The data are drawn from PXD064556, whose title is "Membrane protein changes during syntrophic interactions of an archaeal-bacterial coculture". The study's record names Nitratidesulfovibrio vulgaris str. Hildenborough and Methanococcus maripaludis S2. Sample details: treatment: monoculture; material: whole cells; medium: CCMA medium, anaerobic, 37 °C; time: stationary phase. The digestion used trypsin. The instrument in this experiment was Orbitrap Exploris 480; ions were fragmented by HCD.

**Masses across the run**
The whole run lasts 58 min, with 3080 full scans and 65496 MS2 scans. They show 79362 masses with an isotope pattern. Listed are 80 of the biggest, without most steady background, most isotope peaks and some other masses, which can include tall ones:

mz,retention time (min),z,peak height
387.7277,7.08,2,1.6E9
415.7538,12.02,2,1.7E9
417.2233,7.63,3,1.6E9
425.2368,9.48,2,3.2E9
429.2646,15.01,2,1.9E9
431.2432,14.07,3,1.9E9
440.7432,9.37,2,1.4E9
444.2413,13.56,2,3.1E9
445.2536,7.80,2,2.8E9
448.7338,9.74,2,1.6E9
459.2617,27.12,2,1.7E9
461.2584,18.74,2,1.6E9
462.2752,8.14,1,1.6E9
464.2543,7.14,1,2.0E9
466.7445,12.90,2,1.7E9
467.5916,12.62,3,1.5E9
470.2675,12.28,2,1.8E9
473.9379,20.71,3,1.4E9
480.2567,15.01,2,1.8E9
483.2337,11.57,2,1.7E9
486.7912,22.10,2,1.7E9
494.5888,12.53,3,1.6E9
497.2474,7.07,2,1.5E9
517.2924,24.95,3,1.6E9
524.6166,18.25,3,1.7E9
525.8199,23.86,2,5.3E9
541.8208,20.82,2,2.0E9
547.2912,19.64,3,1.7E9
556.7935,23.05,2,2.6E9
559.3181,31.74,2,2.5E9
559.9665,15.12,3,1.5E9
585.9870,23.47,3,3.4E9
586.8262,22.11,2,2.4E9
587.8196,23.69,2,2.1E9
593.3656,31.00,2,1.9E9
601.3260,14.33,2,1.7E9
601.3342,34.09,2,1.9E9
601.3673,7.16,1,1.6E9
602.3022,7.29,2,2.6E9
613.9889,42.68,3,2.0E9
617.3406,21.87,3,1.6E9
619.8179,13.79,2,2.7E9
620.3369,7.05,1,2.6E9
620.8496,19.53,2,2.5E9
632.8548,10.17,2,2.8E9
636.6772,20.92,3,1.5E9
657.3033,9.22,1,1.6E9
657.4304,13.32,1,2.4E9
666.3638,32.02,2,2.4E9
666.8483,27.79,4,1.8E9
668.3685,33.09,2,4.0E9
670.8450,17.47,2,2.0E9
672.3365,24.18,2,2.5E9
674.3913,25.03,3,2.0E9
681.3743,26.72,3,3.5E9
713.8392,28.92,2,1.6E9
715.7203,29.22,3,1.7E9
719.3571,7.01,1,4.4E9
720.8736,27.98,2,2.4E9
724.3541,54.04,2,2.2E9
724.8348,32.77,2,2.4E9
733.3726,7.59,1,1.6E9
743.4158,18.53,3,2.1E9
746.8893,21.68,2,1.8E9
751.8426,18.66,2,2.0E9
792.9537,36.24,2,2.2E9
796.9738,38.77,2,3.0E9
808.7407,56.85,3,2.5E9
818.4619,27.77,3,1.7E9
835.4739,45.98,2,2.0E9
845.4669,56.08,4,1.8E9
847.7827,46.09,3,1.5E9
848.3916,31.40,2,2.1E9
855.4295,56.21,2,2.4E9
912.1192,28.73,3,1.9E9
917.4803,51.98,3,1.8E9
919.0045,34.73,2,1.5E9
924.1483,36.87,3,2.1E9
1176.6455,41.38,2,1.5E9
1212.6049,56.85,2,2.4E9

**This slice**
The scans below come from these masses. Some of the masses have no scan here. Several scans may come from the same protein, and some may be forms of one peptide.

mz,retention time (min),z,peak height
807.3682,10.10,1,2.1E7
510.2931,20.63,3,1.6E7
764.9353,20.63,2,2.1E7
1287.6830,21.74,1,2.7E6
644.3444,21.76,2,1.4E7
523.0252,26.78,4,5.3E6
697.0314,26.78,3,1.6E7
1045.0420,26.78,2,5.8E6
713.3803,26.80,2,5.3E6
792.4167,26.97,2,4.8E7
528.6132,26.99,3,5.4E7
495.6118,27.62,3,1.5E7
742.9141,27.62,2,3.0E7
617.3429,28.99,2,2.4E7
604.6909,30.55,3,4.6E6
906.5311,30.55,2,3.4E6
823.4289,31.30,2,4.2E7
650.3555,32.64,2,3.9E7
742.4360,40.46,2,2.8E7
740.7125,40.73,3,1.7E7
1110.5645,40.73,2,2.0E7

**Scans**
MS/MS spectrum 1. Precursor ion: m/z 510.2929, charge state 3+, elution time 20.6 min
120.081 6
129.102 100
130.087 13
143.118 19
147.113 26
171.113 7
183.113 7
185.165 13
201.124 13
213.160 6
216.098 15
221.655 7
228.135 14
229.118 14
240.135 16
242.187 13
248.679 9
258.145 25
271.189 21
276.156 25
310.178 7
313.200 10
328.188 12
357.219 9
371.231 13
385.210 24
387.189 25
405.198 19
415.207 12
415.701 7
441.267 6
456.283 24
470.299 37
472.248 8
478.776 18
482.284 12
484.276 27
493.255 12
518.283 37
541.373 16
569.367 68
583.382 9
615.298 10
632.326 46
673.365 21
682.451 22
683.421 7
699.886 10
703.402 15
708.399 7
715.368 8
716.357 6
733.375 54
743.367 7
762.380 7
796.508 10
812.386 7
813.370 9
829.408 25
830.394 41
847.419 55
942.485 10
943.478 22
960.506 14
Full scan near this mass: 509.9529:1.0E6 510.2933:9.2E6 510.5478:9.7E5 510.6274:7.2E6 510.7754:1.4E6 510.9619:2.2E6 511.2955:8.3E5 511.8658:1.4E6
Peak annotations: y1 = 147.113, y2 = 276.156, y3 = 405.198, y4 = 518.283, y5 = 632.326, y6 = 733.375, y7 = 847.419, y8 = 960.506, y12²⁺ = 708.399, b2 = 242.187, b3 = 371.231, b4 = 470.299, b5 = 569.367, b6 = 682.451, y1-H2O = 129.102, y1-NH3 = 130.087, y2-H2O = 258.145, y3-H2O = 387.189, y5-NH3 = 615.298, y6-H2O = 715.368, y7-H2O = 829.408, y7-NH3 = 830.394, y7-H2O²⁺ = 415.207, y7-NH3²⁺ = 415.701, y8-H2O = 942.485, y8-NH3 = 943.478, y12-NH3²⁺ = 699.886, a5 = 541.373, VL-CO internal = 185.165, EV-CO internal = 201.124, VL internal = 213.160, NT internal = 216.098, LN internal = 228.135, EV internal = 229.118, EVV-H2O internal = 310.178, EVV internal = 328.188, KEVV internal = 456.283
Candidate peptides:
1. IKEVVLNTNLEEK (very strong)

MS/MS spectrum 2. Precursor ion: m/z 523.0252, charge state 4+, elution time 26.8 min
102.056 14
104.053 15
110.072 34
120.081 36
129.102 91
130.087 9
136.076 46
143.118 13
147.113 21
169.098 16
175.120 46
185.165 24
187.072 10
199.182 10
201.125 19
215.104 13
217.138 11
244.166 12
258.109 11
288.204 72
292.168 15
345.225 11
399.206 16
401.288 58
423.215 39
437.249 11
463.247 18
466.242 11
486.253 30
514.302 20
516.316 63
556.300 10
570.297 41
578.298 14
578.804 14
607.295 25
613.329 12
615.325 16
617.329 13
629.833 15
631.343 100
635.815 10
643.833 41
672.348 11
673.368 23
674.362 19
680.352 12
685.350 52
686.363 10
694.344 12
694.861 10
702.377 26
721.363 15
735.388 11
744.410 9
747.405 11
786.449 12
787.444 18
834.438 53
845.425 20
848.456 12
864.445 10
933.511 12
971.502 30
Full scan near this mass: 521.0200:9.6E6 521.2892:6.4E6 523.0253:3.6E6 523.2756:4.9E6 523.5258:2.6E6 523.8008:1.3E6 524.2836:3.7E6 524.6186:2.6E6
Peak annotations: y1 = 175.120, y2 = 288.204, y3 = 401.288, y4 = 516.316, y5 = 631.343, y6 = 702.377, b2 = 215.104, b8 = 834.438, b9 = 971.502, b9²⁺ = 486.253, b11²⁺ = 570.297, b12²⁺ = 643.833, y5-H2O = 613.329, y6-NH3 = 685.350, b14-NH3²⁺ = 721.363, PA internal = 169.098, AD internal = 187.072, YK internal = 292.168, imm H = 110.072, imm F = 120.081, imm Y = 136.076
Candidate peptides:
1. VDYKTGAVHPAFTADDLIR (very strong)

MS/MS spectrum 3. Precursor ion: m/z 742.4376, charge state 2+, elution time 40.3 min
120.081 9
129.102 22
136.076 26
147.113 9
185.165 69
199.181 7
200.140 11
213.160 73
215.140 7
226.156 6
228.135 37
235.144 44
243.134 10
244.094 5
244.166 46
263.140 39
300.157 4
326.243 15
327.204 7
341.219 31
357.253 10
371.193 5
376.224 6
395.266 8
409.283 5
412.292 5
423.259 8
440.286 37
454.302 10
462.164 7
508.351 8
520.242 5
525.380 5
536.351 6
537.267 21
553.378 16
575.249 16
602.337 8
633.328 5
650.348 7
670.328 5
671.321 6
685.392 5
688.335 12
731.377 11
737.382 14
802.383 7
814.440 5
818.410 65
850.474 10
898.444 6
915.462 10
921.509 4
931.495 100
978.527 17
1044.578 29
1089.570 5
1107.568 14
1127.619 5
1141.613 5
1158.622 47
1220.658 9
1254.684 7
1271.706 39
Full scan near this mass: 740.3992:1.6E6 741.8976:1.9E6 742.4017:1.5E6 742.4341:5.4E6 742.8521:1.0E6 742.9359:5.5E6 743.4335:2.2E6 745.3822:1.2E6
Peak annotations: y1 = 147.113, y2 = 244.166, y3 = 357.253, y5 = 602.337, y6 = 731.377, y7 = 818.410, y8 = 931.495, y9 = 1044.578, y10 = 1158.622, y11 = 1271.706, b2 = 213.160, b3 = 326.243, b4 = 440.286, b5 = 553.378, b10 = 1127.619, y1-H2O = 129.102, y2-H2O = 226.156, y11-NH3 = 1254.684, b4-NH3 = 423.259, b5-NH3 = 536.351, a2 = 185.165, a4 = 412.292, a5 = 525.380, LN-CO internal = 200.140, LN internal = 228.135, EN internal = 244.094, ILN internal = 341.219, ILNI internal = 454.302, SENM internal = 462.164
Candidate peptides:
1. VILNILSENMLPK (very strong)
Another precursor seems to contribute: YVIEGALSIKDQF, 2+, precursor 741.90. Ions: b2 = 263.140, b3 = 376.224, y4 = 537.267, b6 = 633.328, y5 = 650.348, y6 = 737.382, y7 = 850.474, y8 = 921.509, y9 = 978.527, y10 = 1107.568, y11 = 1220.658

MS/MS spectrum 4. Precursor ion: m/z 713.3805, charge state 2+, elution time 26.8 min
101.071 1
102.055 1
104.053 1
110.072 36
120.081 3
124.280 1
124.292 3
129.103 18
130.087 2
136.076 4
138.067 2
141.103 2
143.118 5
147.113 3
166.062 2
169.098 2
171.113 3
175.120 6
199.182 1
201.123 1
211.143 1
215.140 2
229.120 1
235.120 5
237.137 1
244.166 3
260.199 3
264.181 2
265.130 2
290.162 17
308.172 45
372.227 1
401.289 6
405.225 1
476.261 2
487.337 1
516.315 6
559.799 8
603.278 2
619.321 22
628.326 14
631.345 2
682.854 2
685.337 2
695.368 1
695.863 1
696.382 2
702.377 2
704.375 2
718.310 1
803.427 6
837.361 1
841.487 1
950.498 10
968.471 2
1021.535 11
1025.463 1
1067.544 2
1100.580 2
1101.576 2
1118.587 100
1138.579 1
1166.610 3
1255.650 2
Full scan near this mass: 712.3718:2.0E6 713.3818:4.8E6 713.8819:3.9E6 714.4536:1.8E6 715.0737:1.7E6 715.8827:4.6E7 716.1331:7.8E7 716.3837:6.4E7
Compared with scan 2, the neutral mass is about 663.33 Da lighter. The two peak together, so the shorter may have broken off the longer in the ion source. Shared peaks include scan 2's y1, y3, y4, y5 and y6. Moved by the same mass: that scan's b8 to 171.113 (b2 here), b9 to 308.172 (b3 here).
Peak annotations: y1 = 175.120, y3 = 401.289, y4 = 516.315, y5 = 631.345, y6 = 702.377, y7 = 803.427, y8 = 950.498, y9 = 1021.535, y10 = 1118.587, y10²⁺ = 559.799, y11 = 1255.650, y11²⁺ = 628.326, b2 = 171.113, b3 = 308.172, b4 = 405.225, b5 = 476.261, b10 = 1025.463, y10-H2O = 1100.580, y11-H2O²⁺ = 619.321, b3-H2O = 290.162, a2 = 143.118, precursor-H2O²⁺ = 704.375, PA-CO internal = 141.103, PA internal = 169.098, DL-CO internal = 201.123, DL internal = 229.120, HP internal = 235.120, VH internal = 237.137, PAFTAD internal = 603.278, imm H = 110.072, imm F = 120.081, y10-H2O M+1 = 1101.576
Candidate peptides:
1. AVHPAFTADDLIR (very strong)

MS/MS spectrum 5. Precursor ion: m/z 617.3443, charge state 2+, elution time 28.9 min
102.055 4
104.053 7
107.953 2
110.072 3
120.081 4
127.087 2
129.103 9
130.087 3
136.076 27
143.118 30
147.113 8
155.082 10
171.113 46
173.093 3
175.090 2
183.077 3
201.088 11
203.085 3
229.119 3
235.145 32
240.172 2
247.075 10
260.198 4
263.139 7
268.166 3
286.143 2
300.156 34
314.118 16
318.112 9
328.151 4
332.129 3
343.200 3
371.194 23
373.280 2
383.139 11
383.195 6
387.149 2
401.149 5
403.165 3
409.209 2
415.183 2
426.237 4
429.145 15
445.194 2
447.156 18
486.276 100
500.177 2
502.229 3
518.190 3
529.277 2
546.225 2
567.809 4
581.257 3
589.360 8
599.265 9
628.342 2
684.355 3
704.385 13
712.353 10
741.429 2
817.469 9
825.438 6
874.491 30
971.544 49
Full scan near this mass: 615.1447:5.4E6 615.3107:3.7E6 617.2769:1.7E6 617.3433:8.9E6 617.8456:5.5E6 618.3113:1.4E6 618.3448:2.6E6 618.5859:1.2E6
Peak annotations: y1 = 147.113, y2 = 260.198, y3 = 373.280, y5 = 589.360, y6 = 704.385, y7 = 817.469, y8 = 874.491, y9 = 971.544, y9²⁺ = 486.276, y10²⁺ = 567.809, b2 = 263.139, y1-H2O = 129.103, y1-NH3 = 130.087, a2 = 235.145, PG-CO internal = 127.087, GI-CO internal = 143.118, PG internal = 155.082, GI internal = 171.113, ID internal = 229.119, PGI internal = 268.166, GID internal = 286.143, PGID internal = 383.195, IDSE internal = 445.194, PGIDSE internal = 599.265, imm E = 102.055, imm Y = 136.076
Candidate peptides:
1. VYPGIDSEILK (very strong)

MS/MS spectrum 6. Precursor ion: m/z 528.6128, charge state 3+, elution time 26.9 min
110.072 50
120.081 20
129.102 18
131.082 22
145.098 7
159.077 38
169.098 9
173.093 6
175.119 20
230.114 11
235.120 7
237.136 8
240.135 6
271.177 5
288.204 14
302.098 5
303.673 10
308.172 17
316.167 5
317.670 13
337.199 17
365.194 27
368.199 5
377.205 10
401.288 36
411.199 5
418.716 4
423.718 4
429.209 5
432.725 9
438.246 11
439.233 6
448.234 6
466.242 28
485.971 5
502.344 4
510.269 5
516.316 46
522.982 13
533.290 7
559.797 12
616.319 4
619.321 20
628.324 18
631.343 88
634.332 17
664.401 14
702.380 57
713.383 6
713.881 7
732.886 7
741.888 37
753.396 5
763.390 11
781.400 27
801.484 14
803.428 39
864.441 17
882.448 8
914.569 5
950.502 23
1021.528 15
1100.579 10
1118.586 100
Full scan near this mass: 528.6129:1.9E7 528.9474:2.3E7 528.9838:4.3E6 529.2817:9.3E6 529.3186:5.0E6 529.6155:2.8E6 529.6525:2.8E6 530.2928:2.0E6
Relative to scan 4, the neutral mass is about 158.07 Da heavier. The peaks in common include that scan's y5, y6, y7, y8, y9, y10, y10²⁺ and y11²⁺. Moved by the same mass: that scan's b3 to 466.242 (b5 here), b5 to 634.332 (b7 here).
Peak annotations: y1 = 175.119, y2 = 288.204, y3 = 401.288, y4 = 516.316, y5 = 631.343, y6 = 702.380, y7 = 803.428, y8 = 950.502, y9 = 1021.528, y10 = 1118.586, y10²⁺ = 559.797, y11²⁺ = 628.324, y13²⁺ = 713.383, y14²⁺ = 741.888, b2 = 159.077, b3 = 230.114, b5 = 466.242, b7 = 634.332, b7²⁺ = 317.670, b8 = 781.400, b9 = 882.448, y2-NH3 = 271.177, y10-H2O = 1100.579, y11-H2O²⁺ = 619.321, y14-H2O²⁺ = 732.886, b5-H2O = 448.234, b7-H2O = 616.319, b8-H2O = 763.390, b9-H2O = 864.441, b9-H2O²⁺ = 432.725, a2 = 131.082, a5 = 438.246, TA-CO internal = 145.098, PA internal = 169.098, TA internal = 173.093, HP internal = 235.120, VH internal = 237.136, ADD internal = 302.098, AVH internal = 308.172, PAF internal = 316.167, GAVH internal = 365.194, imm H = 110.072, imm F = 120.081, y13²⁺ M+1 = 713.881
Candidate peptides:
1. TGAVHPAFTADDLIR (very strong)

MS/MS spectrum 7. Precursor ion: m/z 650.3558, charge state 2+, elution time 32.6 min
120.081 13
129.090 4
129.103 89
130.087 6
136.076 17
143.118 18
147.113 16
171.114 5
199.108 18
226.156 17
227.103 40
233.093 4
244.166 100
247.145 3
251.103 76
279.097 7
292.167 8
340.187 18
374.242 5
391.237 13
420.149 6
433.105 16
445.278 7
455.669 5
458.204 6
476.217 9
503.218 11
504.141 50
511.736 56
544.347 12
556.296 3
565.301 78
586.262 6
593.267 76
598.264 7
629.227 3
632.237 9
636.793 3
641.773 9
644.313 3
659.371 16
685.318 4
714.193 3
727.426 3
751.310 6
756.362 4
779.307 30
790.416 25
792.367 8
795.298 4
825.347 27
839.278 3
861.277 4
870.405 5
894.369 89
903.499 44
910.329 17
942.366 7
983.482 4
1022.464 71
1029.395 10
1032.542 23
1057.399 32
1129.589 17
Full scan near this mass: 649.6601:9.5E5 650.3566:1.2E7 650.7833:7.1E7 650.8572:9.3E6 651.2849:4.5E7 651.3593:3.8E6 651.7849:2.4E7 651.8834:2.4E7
Peak annotations: y1 = 147.113, y3 = 374.242, y4 = 445.278, y5 = 544.347, y6 = 659.371, y7 = 790.416, y8 = 903.499, y9 = 1032.542, y10 = 1129.589, y10²⁺ = 565.301, b2 = 171.114, b7 = 756.362, y1-H2O = 129.103, y1-NH3 = 130.087, y10-H2O²⁺ = 556.296, a2 = 143.118, PEL internal = 340.187
Candidate peptides:
1. AVPELMDVANIK (very strong)

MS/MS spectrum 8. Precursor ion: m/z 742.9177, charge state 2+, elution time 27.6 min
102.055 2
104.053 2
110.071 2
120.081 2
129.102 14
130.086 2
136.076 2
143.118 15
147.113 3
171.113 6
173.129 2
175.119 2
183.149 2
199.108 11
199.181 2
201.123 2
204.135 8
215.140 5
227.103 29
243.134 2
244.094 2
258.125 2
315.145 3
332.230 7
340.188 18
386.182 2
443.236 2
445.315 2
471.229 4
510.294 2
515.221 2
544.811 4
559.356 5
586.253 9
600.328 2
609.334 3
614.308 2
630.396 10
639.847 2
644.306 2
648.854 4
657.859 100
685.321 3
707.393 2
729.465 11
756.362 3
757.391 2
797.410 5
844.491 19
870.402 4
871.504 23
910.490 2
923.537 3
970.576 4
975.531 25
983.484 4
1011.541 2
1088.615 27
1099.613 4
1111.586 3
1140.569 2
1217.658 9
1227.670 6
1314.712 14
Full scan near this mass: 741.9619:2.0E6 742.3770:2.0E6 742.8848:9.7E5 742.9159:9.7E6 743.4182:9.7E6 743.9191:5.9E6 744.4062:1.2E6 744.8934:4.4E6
Relative to scan 7, the neutral mass is about 185.12 Da heavier. Recurring here: scan 7's b2, b7 and y1. Moved by the same mass: scan 7's y3 to 559.356 (y5 here), y4 to 630.396 (y6 here), y5 to 729.465 (y7 here), y6 to 844.491 (y8 here), y7 to 975.531 (y9 here).
Peak annotations: y1 = 147.113, y2 = 204.135, y3 = 332.230, y4 = 445.315, y5 = 559.356, y6 = 630.396, y7 = 729.465, y8 = 844.491, y9 = 975.531, y10 = 1088.615, y10²⁺ = 544.811, y11 = 1217.658, y11²⁺ = 609.334, y12 = 1314.712, y12²⁺ = 657.859, y13²⁺ = 707.393, b2 = 171.113, b5 = 510.294, b7 = 756.362, y1-H2O = 129.102, y1-NH3 = 130.086, y11-H2O²⁺ = 600.328, y12-H2O²⁺ = 648.854, a2 = 143.118, PE-CO internal = 199.108, EL-CO internal = 215.140, PE internal = 227.103, EL internal = 243.134, PEL internal = 340.188, PELM internal = 471.229, PELMD internal = 586.253, PELMDV internal = 685.321, imm E = 102.055, imm M = 104.053
Candidate peptides:
1. AVPELMDVANIKGK (very strong)

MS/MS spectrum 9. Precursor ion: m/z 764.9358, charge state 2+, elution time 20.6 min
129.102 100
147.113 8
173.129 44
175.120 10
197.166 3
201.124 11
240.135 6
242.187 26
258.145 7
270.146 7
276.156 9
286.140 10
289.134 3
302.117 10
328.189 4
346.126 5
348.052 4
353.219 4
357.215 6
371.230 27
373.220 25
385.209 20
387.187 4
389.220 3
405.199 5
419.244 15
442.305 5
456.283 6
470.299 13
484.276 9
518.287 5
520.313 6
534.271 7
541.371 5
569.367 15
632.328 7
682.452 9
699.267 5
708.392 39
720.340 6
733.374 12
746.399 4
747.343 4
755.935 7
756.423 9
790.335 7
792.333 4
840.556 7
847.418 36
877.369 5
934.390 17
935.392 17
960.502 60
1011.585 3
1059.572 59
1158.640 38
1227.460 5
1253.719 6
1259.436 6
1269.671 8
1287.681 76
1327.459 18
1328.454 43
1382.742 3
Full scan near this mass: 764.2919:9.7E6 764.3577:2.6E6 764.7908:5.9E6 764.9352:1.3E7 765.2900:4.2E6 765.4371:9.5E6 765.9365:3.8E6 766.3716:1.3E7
The same neutral mass as scan 1, in a different charge state and at about the same time. Shared peaks include that scan's y2, y3, y4, y5, y6, y7, y8 and y12²⁺.
Peak annotations: y1 = 147.113, y2 = 276.156, y3 = 405.199, y4 = 518.287, y5 = 632.328, y6 = 733.374, y7 = 847.418, y8 = 960.502, y9 = 1059.572, y10 = 1158.640, y11 = 1287.681, y12²⁺ = 708.392, b2 = 242.187, b3 = 371.230, b4 = 470.299, b5 = 569.367, b6 = 682.452, b9 = 1011.585, b11 = 1253.719, y1-H2O = 129.102, y2-H2O = 258.145, y3-H2O = 387.187, y11-H2O = 1269.671, b3-H2O = 353.219, a4 = 442.305, a5 = 541.371, precursor-H2O²⁺ = 755.935, precursor-NH3²⁺ = 756.423, EVV internal = 328.189, KEV internal = 357.215, KEVV internal = 456.283
Candidate peptides:
1. IKEVVLNTNLEEK (very strong)

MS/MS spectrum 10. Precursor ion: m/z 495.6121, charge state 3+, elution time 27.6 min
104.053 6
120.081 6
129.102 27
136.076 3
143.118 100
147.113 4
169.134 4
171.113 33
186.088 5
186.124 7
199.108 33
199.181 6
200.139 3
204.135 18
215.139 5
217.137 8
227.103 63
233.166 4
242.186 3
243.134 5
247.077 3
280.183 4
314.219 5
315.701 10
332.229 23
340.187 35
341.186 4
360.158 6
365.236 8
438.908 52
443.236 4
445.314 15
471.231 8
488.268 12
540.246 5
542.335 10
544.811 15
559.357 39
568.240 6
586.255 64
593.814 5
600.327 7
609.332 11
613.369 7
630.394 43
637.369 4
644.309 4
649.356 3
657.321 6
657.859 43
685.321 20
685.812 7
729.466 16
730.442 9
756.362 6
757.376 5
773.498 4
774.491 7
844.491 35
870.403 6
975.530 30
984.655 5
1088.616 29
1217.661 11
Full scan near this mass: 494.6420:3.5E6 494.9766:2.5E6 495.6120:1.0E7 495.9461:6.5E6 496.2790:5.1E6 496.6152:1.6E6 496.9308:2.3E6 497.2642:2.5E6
The same neutral mass as scan 8, in a different charge state and at about the same time. The peaks in common include that scan's y7, y8, y9, y10, y10²⁺, y11, y11²⁺ and y12²⁺.
Peak annotations: y1 = 147.113, y2 = 204.135, y3 = 332.229, y4 = 445.314, y5 = 559.357, y5²⁺ = 280.183, y6 = 630.394, y6²⁺ = 315.701, y7 = 729.466, y7²⁺ = 365.236, y8 = 844.491, y9 = 975.530, y9²⁺ = 488.268, y10 = 1088.616, y10²⁺ = 544.811, y11 = 1217.661, y11²⁺ = 609.332, y12²⁺ = 657.859, y12³⁺ = 438.908, b2 = 171.113, b7 = 756.362, y1-H2O = 129.102, y2-H2O = 186.124, y3-H2O = 314.219, y5-NH3 = 542.335, y6-NH3 = 613.369, y11-H2O²⁺ = 600.327, a2 = 143.118, AN internal = 186.088, PE-CO internal = 199.108, EL-CO internal = 215.139, PE internal = 227.103, IK internal = 242.186, EL internal = 243.134, MD internal = 247.077, PEL internal = 340.187, LMD internal = 360.158, PELM internal = 471.231, PELMD internal = 586.255, PELMDV internal = 685.321, imm M = 104.053
Candidate peptides:
1. AVPELMDVANIKGK (very strong)

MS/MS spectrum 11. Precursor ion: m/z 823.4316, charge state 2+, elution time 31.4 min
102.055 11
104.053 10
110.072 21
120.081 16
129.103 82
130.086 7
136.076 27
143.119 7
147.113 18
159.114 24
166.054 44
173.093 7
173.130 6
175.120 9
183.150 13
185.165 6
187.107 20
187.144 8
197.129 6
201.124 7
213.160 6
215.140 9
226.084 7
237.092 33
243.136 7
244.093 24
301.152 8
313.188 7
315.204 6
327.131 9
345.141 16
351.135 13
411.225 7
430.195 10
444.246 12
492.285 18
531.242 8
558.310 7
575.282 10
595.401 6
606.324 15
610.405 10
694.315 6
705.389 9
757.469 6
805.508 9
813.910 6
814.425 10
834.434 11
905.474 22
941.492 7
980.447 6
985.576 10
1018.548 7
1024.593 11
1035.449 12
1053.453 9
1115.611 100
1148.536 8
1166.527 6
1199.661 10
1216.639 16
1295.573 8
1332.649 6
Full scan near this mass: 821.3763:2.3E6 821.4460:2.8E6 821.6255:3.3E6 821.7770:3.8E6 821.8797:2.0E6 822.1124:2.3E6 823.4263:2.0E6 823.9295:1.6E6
Peak annotations: y1 = 147.113, y4 = 492.285, y5 = 606.324, y6 = 705.389, y7 = 834.434, y8 = 905.474, y9 = 1018.548, y10 = 1115.611, y10²⁺ = 558.310, b2 = 187.107, b3 = 301.152, b4 = 430.195, b5 = 531.242, y1-H2O = 129.103, y1-NH3 = 130.086, a2 = 159.114, precursor-H2O²⁺ = 814.425, NET-H2O internal = 327.131, NET internal = 345.141, PIAE internal = 411.225, imm E = 102.055, imm F = 120.081
Candidate peptides:
1. SVNETPIAEVNPFTK (very strong)
Another precursor seems to contribute: SVKEMMDMTLENAM[+15.9949], 2+, precursor 823.35. Ions: y1 = 166.054, y2 = 237.092, b3 = 315.204, y3 = 351.135, b4 = 444.246, b5 = 575.282, b10 = 1166.527, b11 = 1295.573

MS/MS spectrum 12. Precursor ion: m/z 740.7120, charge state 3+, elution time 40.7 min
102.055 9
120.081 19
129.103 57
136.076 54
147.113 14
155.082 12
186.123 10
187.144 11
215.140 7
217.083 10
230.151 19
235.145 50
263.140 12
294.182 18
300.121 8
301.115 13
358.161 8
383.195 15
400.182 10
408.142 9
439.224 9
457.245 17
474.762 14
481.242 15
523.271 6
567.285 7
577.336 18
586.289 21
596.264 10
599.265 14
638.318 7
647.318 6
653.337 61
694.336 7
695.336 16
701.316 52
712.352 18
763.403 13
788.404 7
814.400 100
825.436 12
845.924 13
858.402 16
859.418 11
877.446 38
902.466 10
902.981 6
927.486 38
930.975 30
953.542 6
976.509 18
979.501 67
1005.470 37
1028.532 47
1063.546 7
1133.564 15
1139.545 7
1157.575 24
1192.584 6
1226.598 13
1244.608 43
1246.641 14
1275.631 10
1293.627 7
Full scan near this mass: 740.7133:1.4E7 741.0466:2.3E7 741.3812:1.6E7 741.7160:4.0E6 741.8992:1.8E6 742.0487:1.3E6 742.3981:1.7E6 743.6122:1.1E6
Compared with scan 5, this peptide measures about 986.44 Da heavier. Recurring here: that scan's b2 and y1. Moved by the same mass, divided by the ion's charge: that scan's y2 to 1246.641 (y10 here), y9²⁺ to 979.501 (y17²⁺ here).
Peak annotations: y1 = 147.113, y4 = 481.242, y5 = 596.264, y6 = 695.336, y7 = 858.402, y8 = 1005.470, y9 = 1133.564, y9²⁺ = 567.285, y10 = 1246.641, y13²⁺ = 788.404, y14²⁺ = 845.924, y15²⁺ = 902.466, y16²⁺ = 930.975, y17²⁺ = 979.501, y17³⁺ = 653.337, b2 = 263.140, b13²⁺ = 763.403, y1-H2O = 129.103, a2 = 235.145, PGID internal = 383.195, PGIDSE internal = 599.265, imm E = 102.055, imm F = 120.081, imm Y = 136.076
Candidate peptides:
1. VYPGIDSEILKFYVDNGYK (very strong)

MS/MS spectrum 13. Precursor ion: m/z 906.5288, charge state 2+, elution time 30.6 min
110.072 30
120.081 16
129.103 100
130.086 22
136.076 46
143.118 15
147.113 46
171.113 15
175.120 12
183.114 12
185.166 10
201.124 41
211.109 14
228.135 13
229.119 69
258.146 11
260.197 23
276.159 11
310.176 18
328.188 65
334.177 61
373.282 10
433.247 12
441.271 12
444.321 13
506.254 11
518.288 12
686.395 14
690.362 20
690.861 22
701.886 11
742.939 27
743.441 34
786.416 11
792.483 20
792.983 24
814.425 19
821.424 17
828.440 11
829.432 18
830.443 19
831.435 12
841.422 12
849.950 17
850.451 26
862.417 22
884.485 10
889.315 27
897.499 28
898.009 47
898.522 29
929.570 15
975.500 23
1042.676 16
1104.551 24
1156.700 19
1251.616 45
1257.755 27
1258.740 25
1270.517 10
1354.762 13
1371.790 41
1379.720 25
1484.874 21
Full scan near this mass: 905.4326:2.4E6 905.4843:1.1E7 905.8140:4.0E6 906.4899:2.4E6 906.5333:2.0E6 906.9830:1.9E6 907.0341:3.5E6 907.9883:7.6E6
Peak annotations: y1 = 147.113, y2 = 260.197, y3 = 373.282, y4 = 444.321, y8 = 929.570, y10 = 1156.700, y11 = 1257.755, y12 = 1371.790, y12²⁺ = 686.395, y13 = 1484.874, y13²⁺ = 742.939, y14²⁺ = 792.483, b2 = 229.119, b3 = 328.188, b4 = 441.271, y1-H2O = 129.103, y1-NH3 = 130.086, y12-NH3 = 1354.762, b2-H2O = 211.109, b3-H2O = 310.176, a2 = 201.124, precursor-NH3²⁺ = 898.009, y13²⁺ M+1 = 743.441, y14²⁺ M+1 = 792.983
Candidate peptides:
1. EVVLNTNLEEKVALIK (very strong)

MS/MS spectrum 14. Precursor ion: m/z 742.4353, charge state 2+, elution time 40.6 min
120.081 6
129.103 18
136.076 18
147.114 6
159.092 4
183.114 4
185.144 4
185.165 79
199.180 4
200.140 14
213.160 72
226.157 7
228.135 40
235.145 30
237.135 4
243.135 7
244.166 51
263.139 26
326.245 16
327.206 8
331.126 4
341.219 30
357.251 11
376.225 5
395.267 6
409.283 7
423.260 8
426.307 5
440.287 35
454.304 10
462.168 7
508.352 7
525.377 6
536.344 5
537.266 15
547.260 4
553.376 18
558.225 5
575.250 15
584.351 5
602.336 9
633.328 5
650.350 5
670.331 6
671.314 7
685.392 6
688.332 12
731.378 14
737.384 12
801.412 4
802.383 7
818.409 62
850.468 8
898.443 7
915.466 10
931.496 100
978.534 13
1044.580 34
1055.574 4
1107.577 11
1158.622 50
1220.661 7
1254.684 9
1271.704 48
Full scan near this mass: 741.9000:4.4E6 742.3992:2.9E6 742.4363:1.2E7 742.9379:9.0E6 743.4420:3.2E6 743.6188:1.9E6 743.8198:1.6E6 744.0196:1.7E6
Same precursor as scan 3 and at about the same time. Recurring here: that scan's y3, y5, y6, y7, y8, y9, y10 and y11.
Peak annotations: y1 = 147.114, y2 = 244.166, y3 = 357.251, y5 = 602.336, y6 = 731.378, y7 = 818.409, y8 = 931.496, y9 = 1044.580, y10 = 1158.622, y11 = 1271.704, b2 = 213.160, b3 = 326.245, b4 = 440.287, b5 = 553.376, y1-H2O = 129.103, y2-H2O = 226.157, y11-NH3 = 1254.684, b4-NH3 = 423.260, b5-NH3 = 536.344, a2 = 185.165, a5 = 525.377, LN-CO internal = 200.140, LN internal = 228.135, SEN internal = 331.126, ILN internal = 341.219, ILNI internal = 454.304, SENM internal = 462.168
Candidate peptides:
1. VILNILSENMLPK (very strong)
Another precursor seems to contribute: YVIEGALSIKDQF, 2+, precursor 741.90. Ions: b2 = 263.139, b3 = 376.225, y4 = 537.266, b6 = 633.328, y5 = 650.350, y6 = 737.384, y7 = 850.468, y9 = 978.534, y10 = 1107.577, y11 = 1220.661

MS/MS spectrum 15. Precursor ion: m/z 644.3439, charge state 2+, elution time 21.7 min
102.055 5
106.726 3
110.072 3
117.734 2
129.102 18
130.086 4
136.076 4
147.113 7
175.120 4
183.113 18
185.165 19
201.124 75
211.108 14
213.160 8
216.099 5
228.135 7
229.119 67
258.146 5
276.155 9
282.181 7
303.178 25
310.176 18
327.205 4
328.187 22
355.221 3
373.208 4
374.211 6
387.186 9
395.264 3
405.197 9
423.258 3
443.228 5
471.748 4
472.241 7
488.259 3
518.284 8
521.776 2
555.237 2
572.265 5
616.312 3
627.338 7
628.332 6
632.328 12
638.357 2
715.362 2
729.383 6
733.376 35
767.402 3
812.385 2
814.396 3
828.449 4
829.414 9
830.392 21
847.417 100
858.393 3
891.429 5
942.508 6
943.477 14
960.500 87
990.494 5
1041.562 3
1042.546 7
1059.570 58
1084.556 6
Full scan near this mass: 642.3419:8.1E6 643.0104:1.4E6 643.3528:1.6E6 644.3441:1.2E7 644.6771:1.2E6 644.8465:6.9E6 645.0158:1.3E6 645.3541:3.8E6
Against scan 1, this peptide measures about 241.18 Da lighter. Recurring here: scan 1's y1, y2, y3, y4, y5, y6, y7 and y8. Moved by the same mass: that scan's b4 to 229.119 (b2 here), b5 to 328.187 (b3 here).
Peak annotations: y1 = 147.113, y2 = 276.155, y3 = 405.197, y4 = 518.284, y5 = 632.328, y6 = 733.376, y7 = 847.417, y8 = 960.500, y9 = 1059.570, b2 = 229.119, b3 = 328.187, y1-H2O = 129.102, y1-NH3 = 130.086, y2-H2O = 258.146, y3-H2O = 387.186, y6-H2O = 715.362, y7-H2O = 829.414, y7-NH3 = 830.392, y8-NH3 = 943.477, y8-H2O²⁺ = 471.748, y8-NH3²⁺ = 472.241, y9-H2O = 1041.562, y9-NH3 = 1042.546, y9-NH3²⁺ = 521.776, b2-H2O = 211.108, b3-H2O = 310.176, b4-H2O = 423.258, b6-H2O = 638.357, a1 = 102.055, a2 = 201.124, VL-CO internal = 185.165, VL internal = 213.160, NT internal = 216.099, LN internal = 228.135, VLN internal = 327.205, LNTN internal = 443.228
Candidate peptides:
1. EVVLNTNLEEK (very strong)

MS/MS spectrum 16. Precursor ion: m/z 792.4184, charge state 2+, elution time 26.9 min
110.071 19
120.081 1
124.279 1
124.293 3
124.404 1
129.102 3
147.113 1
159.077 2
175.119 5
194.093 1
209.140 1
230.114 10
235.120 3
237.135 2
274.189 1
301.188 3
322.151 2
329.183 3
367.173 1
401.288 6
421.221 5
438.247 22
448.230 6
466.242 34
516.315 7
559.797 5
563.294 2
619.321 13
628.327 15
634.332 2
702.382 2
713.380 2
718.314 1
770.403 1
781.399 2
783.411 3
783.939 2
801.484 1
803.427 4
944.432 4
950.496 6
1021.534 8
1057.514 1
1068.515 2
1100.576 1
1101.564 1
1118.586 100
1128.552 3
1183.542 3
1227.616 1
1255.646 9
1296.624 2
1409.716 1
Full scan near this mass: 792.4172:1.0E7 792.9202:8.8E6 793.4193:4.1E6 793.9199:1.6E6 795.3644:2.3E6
Same neutral mass as scan 6, in a different charge state and at about the same time. Recurring here: that scan's y6, y7, y8, y9, y10, y10²⁺, y11²⁺ and y13²⁺.
Peak annotations: y1 = 175.119, y3 = 401.288, y4 = 516.315, y6 = 702.382, y7 = 803.427, y8 = 950.496, y9 = 1021.534, y10 = 1118.586, y10²⁺ = 559.797, y11 = 1255.646, y11²⁺ = 628.327, y13²⁺ = 713.380, b2 = 159.077, b3 = 230.114, b4 = 329.183, b5 = 466.242, b6 = 563.294, b7 = 634.332, b8 = 781.399, b11 = 1068.515, b12 = 1183.542, b13 = 1296.624, b14 = 1409.716, y10-H2O = 1100.576, y10-NH3 = 1101.564, y11-H2O²⁺ = 619.321, b5-H2O = 448.230, a4 = 301.188, a5 = 438.247, precursor-H2O²⁺ = 783.411, VH-CO internal = 209.140, HP internal = 235.120, VH internal = 237.135, imm H = 110.071, imm F = 120.081
Candidate peptides:
1. TGAVHPAFTADDLIR (very strong)

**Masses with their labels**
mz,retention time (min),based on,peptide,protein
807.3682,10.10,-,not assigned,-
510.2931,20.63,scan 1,IKEVVLNTNLEEK,gatD
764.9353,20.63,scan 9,IKEVVLNTNLEEK,gatD
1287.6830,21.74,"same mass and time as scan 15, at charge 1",EVVLNTNLEEK,gatD
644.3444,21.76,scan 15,EVVLNTNLEEK,gatD
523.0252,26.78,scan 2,VDYKTGAVHPAFTADDLIR,gatD
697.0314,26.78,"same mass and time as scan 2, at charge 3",VDYKTGAVHPAFTADDLIR,gatD
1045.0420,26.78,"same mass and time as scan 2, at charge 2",VDYKTGAVHPAFTADDLIR,gatD
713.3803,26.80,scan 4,AVHPAFTADDLIR,gatD
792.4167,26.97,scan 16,TGAVHPAFTADDLIR,gatD
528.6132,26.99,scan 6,TGAVHPAFTADDLIR,gatD
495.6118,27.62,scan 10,AVPELMDVANIKGK,gatD
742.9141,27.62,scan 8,AVPELMDVANIKGK,gatD
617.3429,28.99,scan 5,VYPGIDSEILK,gatD
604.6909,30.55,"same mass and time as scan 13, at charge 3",EVVLNTNLEEKVALIK,gatD
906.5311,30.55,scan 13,EVVLNTNLEEKVALIK,gatD
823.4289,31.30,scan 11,SVNETPIAEVNPFTK,gatD
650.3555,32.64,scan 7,AVPELMDVANIK,gatD
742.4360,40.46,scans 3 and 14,VILNILSENMLPK,gatD
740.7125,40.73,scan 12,VYPGIDSEILKFYVDNGYK,gatD
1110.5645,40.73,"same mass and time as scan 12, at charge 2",VYPGIDSEILKFYVDNGYK,gatD

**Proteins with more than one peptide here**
- Scans 1, 2, 3, 4, 5, 6, 7, 8, 9, 10, 11, 12, 13, 14, 15 and 16: 12 peptides of Glutamyl-tRNA(Gln) amidotransferase subunit D (gatD, P61400). These scans cover residues 89-134, 248-262 and 278-314 of its 418 residues.